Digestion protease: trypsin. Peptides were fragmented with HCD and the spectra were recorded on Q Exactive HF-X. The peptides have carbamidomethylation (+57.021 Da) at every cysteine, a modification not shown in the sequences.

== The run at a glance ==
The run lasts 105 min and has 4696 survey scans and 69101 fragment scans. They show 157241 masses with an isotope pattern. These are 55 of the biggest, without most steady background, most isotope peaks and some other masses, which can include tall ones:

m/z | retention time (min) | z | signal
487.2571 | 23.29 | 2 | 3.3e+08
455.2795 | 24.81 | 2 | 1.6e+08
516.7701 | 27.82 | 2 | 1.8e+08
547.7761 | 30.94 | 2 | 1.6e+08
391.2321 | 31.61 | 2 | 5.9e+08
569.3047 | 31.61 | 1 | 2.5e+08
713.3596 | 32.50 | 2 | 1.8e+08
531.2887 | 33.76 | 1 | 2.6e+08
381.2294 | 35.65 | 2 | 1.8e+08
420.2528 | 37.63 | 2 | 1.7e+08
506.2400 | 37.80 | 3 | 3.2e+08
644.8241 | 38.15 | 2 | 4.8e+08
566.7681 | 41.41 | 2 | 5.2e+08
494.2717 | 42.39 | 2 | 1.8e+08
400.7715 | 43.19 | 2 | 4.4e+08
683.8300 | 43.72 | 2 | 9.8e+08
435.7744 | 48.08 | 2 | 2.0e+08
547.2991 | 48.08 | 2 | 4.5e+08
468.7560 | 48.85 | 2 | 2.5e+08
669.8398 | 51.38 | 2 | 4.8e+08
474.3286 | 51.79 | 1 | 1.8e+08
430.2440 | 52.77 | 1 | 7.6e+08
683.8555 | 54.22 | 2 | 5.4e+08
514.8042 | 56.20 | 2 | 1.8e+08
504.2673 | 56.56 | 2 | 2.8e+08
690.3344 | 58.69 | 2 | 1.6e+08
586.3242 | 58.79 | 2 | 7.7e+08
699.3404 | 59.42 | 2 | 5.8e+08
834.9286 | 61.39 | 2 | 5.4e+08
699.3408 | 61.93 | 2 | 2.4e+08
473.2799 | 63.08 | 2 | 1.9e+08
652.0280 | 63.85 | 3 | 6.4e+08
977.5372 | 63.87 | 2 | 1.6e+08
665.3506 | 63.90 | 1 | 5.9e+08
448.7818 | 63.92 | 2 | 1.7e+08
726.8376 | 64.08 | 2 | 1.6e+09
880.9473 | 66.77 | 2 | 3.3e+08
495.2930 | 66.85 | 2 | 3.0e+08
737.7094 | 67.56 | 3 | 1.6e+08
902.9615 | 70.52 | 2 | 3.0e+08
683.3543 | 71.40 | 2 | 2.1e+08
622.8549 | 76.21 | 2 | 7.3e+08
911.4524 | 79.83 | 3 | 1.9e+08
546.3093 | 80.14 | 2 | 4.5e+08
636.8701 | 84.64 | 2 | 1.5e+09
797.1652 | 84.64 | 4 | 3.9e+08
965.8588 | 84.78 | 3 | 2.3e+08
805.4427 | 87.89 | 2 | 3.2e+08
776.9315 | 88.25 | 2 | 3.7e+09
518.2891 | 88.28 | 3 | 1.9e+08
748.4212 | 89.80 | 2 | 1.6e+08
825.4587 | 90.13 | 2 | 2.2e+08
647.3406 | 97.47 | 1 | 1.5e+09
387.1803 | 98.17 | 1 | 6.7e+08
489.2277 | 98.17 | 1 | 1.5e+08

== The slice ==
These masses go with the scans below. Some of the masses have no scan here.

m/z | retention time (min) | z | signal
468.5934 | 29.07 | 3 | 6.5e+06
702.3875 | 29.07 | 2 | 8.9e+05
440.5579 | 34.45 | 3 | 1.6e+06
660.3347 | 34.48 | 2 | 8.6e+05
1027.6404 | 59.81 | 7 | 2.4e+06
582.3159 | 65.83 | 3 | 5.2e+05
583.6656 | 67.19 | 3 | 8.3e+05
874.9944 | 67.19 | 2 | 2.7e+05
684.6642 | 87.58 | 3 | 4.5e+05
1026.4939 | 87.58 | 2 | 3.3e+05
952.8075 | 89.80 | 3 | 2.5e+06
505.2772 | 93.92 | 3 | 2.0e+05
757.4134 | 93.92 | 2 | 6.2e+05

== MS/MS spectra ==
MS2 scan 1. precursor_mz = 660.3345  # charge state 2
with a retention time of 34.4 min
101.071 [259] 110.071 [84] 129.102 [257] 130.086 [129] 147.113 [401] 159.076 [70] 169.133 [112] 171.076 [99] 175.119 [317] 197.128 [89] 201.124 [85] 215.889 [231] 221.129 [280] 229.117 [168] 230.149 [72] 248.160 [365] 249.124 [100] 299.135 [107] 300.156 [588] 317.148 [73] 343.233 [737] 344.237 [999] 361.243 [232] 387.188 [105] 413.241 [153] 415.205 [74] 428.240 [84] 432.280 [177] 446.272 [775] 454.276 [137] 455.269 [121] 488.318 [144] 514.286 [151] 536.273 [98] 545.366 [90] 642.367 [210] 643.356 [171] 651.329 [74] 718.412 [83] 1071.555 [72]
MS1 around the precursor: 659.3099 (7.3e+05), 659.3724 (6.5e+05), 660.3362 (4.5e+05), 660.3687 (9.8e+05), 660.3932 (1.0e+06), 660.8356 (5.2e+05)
Candidate sequences: {"TFTDHSGVATGVK": "90%"}
Ions assigned: 110.071 -> imm(H) | 129.102 -> y1-18 | 130.086 -> y1-17 | 147.113 -> y1 | 221.129 -> a2 | 249.124 -> b2 | 428.240 -> y9(2+) | 536.273 -> y11(2+) | 651.329 -> precursor-18(2+) | 718.412 -> y8 | 1071.555 -> y11

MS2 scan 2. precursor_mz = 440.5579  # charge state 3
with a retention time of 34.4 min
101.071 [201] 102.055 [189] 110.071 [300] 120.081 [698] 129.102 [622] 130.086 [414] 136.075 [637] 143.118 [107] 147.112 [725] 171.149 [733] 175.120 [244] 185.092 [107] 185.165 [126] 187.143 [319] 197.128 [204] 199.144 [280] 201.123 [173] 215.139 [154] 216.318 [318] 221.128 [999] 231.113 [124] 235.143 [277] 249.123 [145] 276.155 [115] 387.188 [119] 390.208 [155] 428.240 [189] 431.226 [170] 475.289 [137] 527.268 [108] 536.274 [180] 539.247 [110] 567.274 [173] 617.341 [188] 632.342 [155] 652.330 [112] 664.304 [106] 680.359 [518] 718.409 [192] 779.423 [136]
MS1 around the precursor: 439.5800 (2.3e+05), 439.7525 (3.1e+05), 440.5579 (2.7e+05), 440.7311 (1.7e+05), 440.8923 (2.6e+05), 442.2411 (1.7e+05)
The same neutral mass as scan 1, in a different charge state and at about the same time. The peaks in common include scan 1's b2, y1, y8, y9(2+) and y11(2+).
Candidate sequences: {"TFTDHSGVATGVK": "90%"}
Ions assigned: 110.071 -> imm(H) | 120.081 -> imm(F) | 129.102 -> y1-18 | 130.086 -> y1-17 | 147.112 -> y1 | 221.128 -> a2 | 231.113 -> b2-18 | 249.123 -> b2 | 428.240 -> y9(2+) | 475.289 -> y5 | 527.268 -> y11-18(2+) | 536.274 -> y11(2+) | 718.409 -> y8

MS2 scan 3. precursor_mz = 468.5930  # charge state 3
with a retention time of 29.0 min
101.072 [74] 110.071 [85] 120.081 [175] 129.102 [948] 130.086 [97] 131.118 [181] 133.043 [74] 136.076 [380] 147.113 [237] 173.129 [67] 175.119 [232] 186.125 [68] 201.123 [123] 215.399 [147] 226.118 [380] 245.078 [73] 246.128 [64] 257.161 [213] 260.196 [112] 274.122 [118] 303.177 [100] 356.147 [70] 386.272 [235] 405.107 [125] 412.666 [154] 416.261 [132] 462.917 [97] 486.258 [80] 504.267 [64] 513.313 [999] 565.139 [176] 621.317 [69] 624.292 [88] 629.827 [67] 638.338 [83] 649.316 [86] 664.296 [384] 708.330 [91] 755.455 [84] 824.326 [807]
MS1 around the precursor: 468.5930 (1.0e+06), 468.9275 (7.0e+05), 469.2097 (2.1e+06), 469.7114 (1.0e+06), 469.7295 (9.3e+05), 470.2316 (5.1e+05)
Candidate sequences: {"KEDLYNKPIQR": "99%"}
Ions assigned: 101.072 -> imm(Q) | 136.076 -> imm(Y) | 175.119 -> y1 | 257.161 -> y4(2+) | 303.177 -> y2 | 356.147 -> b3-17 | 416.261 -> y3 | 462.917 -> precursor-17(3+) | 486.258 -> b4 | 513.313 -> y4 | 629.827 -> y10-17(2+) | 638.338 -> y10(2+) | 649.316 -> b5 | 755.455 -> y6

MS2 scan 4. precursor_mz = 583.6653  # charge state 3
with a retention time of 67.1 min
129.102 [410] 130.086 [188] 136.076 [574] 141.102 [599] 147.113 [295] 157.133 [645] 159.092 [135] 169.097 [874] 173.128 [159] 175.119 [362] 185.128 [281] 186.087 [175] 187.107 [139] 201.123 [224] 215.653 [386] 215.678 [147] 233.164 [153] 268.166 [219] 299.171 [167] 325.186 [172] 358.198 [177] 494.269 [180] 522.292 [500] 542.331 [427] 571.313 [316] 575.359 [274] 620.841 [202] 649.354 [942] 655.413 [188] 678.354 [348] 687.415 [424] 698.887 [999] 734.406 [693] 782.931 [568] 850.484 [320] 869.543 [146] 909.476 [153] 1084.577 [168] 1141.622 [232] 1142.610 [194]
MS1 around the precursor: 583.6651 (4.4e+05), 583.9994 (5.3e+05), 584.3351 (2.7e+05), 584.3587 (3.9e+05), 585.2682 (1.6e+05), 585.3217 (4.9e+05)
Candidate sequences: {"ALPAVGVGPHYGLLQTR": "99%"}
Ions assigned: 136.076 -> imm(Y) | 141.102 -> internal PA-28 | 157.133 -> a2 | 169.097 -> internal PA | 175.119 -> y1 | 185.128 -> b2 | 268.166 -> internal PAV | 325.186 -> internal PAVG | 494.269 -> y8(2+) | 522.292 -> y15(3+) | 571.313 -> y10(2+) | 620.841 -> y11(2+) | 649.354 -> y12(2+) | 687.415 -> y6 | 698.887 -> y13(2+) | 734.406 -> y14(2+) | 782.931 -> y15(2+) | 850.484 -> y7 | 1084.577 -> y9 | 1141.622 -> y10

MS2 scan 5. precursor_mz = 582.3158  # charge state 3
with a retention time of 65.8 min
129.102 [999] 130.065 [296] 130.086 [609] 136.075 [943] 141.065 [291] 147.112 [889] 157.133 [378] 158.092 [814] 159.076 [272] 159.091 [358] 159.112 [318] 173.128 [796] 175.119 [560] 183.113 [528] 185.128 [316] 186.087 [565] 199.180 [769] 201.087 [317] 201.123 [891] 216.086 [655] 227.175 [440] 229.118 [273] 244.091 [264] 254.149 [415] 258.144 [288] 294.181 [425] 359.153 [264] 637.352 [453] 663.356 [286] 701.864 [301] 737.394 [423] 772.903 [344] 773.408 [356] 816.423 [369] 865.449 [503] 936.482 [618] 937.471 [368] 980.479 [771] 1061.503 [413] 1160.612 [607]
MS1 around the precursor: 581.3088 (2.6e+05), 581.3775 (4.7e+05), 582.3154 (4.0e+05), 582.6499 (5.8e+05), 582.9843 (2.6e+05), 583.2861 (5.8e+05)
Candidate sequences: {"LSAAEIGQETDKLIEK": "90%"}
Ions assigned: 129.102 -> y1-18 | 130.086 -> y1-17 | 147.112 -> y1 | 173.128 -> a2 | 183.113 -> b2-18 | 201.123 -> b2 | 254.149 -> b3-18 | 258.144 -> y2-18 | 359.153 -> internal QET | 637.352 -> y11(2+) | 701.864 -> y12(2+) | 737.394 -> y13(2+) | 772.903 -> y14(2+) | 773.408 -> y14(2+)+i | 816.423 -> y15(2+) | 1160.612 -> y10

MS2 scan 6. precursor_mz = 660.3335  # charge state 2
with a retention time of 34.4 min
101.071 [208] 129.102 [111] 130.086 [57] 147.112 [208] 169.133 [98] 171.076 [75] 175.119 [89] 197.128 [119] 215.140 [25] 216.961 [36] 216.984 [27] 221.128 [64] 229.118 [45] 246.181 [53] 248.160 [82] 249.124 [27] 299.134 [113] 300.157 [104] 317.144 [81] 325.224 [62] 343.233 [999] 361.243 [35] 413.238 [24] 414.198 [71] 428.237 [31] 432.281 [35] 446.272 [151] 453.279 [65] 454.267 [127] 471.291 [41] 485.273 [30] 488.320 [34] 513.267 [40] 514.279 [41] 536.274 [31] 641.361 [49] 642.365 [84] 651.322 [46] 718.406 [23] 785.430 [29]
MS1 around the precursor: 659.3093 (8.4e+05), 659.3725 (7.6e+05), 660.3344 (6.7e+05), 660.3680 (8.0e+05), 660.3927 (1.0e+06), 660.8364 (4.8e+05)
Same neutral mass as scan 2, in a different charge state and at about the same time. Recurring here: scan 2's b2, y1, y8, y9(2+) and y11(2+).
Candidate sequences: {"TFTDHSGVATGVK": "90%"}
Ions assigned: 129.102 -> y1-18 | 130.086 -> y1-17 | 147.112 -> y1 | 221.128 -> a2 | 246.181 -> y2 | 249.124 -> b2 | 428.237 -> y9(2+) | 536.274 -> y11(2+) | 651.322 -> precursor-18(2+) | 718.406 -> y8

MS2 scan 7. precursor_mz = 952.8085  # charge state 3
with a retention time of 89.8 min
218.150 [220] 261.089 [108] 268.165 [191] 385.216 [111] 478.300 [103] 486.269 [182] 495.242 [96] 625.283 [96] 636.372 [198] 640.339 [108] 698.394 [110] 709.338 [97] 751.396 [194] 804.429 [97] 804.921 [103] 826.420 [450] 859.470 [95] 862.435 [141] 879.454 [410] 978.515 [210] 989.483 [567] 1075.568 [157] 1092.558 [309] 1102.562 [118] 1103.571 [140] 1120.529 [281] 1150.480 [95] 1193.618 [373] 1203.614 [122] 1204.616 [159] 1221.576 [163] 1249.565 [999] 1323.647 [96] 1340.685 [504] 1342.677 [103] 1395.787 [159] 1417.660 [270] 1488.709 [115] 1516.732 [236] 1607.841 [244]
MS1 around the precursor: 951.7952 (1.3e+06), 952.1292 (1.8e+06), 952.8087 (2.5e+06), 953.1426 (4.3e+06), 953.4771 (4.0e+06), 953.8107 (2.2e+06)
Candidate sequences: {"RVD[+14.0157]TPGWYMEPAVFTNVQDGTFIAK": "55%", "R[+14.0157]VDTPGWYMEPAVFTNVQDGTFIAK": "35%"}
Ions assigned (first sequence): 218.150 -> y2 | 261.089 -> internal ME | 268.165 -> internal PAV | 385.216 -> b3 | 478.300 -> y4 | 486.269 -> b4 | 495.242 -> b8(2+) | 625.283 -> b10(2+) | 636.372 -> y6 | 640.339 -> b6 | 709.338 -> b12(2+) | 751.396 -> y7 | 804.429 -> y15(2+) | 826.420 -> b7 | 862.435 -> y8-17 | 879.454 -> y8 | 978.515 -> y9 | 989.483 -> b8 | 1092.558 -> y10 | 1120.529 -> b9 | 1193.618 -> y11 | 1221.576 -> a10 | 1249.565 -> b10 | 1323.647 -> y12-17 | 1340.685 -> y12 | 1417.660 -> b12 | 1516.732 -> b13 | 1607.841 -> y15

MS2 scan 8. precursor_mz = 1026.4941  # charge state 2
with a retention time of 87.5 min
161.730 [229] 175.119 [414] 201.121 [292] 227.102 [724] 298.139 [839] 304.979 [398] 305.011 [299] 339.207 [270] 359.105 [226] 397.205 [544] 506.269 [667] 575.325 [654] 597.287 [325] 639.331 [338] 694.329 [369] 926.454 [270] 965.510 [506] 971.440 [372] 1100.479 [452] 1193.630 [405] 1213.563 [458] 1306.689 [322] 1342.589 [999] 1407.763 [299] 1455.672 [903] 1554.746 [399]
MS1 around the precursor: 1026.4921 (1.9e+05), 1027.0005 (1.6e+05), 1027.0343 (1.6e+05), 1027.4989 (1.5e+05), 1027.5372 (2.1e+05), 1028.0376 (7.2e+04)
Candidate sequences: {"EAPEAVIELENYGMPFSR": "99%"}
Ions assigned: 175.119 -> y1 | 227.102 -> internal PE | 298.139 -> b3 | 397.205 -> internal PEAV | 506.269 -> y4 | 597.287 -> b6 | 639.331 -> internal PEAVIE | 694.329 -> y6 | 926.454 -> y16(2+) | 971.440 -> y8 | 1100.479 -> y9 | 1213.563 -> y10 | 1342.589 -> y11 | 1455.672 -> y12 | 1554.746 -> y13

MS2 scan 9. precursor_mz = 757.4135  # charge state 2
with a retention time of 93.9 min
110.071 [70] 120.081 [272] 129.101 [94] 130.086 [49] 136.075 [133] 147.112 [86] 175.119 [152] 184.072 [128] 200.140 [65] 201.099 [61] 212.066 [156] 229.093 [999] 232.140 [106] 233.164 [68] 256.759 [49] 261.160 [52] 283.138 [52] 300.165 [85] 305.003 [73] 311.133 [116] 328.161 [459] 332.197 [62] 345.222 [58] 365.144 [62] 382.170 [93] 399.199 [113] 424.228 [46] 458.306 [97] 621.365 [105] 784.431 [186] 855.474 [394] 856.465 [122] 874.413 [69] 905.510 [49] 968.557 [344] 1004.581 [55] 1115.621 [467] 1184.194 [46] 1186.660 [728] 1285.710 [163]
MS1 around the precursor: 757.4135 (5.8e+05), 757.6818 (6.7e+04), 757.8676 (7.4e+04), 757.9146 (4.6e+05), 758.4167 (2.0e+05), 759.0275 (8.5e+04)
Candidate sequences: {"NNVAFLAYYLLGR": "99%"}
Ions assigned: 120.081 -> imm(F) | 136.075 -> imm(Y) | 175.119 -> y1 | 201.099 -> a2 | 212.066 -> b2-17 | 229.093 -> b2 | 232.140 -> y2 | 233.164 -> internal FL-28 | 261.160 -> internal FL | 300.165 -> a3 | 311.133 -> b3-17 | 328.161 -> b3 | 332.197 -> internal AFL | 345.222 -> y3 | 382.170 -> b4-17 | 399.199 -> b4 | 458.306 -> y4 | 621.365 -> y5 | 784.431 -> y6 | 855.474 -> y7 | 968.557 -> y8 | 1115.621 -> y9 | 1186.660 -> y10 | 1285.710 -> y11

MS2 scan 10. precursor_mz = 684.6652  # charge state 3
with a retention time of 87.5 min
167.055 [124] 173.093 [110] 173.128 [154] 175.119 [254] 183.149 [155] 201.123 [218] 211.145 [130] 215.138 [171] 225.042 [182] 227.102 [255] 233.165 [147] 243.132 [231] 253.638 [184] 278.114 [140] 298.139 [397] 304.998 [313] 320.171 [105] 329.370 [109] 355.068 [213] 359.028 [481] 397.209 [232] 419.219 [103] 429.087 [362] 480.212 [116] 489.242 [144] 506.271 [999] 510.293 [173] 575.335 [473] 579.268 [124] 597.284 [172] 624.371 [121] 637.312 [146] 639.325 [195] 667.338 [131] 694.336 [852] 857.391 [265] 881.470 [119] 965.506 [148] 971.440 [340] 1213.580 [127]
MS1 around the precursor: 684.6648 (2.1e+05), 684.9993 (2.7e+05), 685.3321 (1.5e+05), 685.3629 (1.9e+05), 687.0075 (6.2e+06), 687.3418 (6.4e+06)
The same neutral mass as scan 8, in a different charge state and at about the same time. The peaks in common include scan 8's b3, b6, y1, y4, y6, y8 and y10.
Candidate sequences: {"EAPEAVIELENYGMPFSR": "99%"}
Ions assigned: 173.093 -> a2 | 175.119 -> y1 | 215.138 -> internal IE-28 | 227.102 -> internal PE | 243.132 -> internal IE | 253.638 -> y4(2+) | 278.114 -> internal NY | 298.139 -> b3 | 397.209 -> internal PEAV | 480.212 -> b5-18 | 489.242 -> y4-17 | 506.271 -> y4 | 510.293 -> internal PEAVI | 579.268 -> b6-18 | 597.284 -> b6 | 637.312 -> y5 | 694.336 -> y6 | 857.391 -> y7 | 971.440 -> y8 | 1213.580 -> y10

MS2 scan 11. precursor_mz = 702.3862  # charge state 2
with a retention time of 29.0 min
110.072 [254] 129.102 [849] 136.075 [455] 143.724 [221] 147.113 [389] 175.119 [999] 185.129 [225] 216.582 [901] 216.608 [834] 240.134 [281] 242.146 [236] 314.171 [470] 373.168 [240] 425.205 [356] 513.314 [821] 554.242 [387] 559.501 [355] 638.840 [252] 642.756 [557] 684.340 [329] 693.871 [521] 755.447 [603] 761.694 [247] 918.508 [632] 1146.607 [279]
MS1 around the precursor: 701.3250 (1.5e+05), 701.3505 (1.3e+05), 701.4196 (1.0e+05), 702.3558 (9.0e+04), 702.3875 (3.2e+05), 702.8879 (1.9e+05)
The same neutral mass as scan 3, at another charge and at about the same time. Recurring here: that scan's y1, y4 and y6.
Candidate sequences: {"KEDLYNKPIQR": "99%"}
Ions assigned: 136.075 -> imm(Y) | 175.119 -> y1 | 240.134 -> b2-18 | 242.146 -> internal IQ | 373.168 -> b3 | 513.314 -> y4 | 693.871 -> precursor-17(2+) | 755.447 -> y6 | 918.508 -> y7 | 1146.607 -> y9

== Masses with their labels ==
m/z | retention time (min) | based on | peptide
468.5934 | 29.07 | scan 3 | KEDLYNKPIQR
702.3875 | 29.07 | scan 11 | KEDLYNKPIQR
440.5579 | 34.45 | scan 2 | TFTDHSGVATGVK
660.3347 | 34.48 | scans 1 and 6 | TFTDHSGVATGVK
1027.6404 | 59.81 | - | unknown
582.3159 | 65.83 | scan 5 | LSAAEIGQETDKLIEK
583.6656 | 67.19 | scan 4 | ALPAVGVGPHYGLLQTR
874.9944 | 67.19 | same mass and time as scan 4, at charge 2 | ALPAVGVGPHYGLLQTR
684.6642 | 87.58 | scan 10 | EAPEAVIELENYGMPFSR
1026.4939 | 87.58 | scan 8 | EAPEAVIELENYGMPFSR
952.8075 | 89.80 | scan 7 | RVD[+14.0157]TPGWYMEPAVFTNVQDGTFIAK (site uncertain)
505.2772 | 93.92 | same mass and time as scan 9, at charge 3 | NNVAFLAYYLLGR
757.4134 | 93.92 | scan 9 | NNVAFLAYYLLGR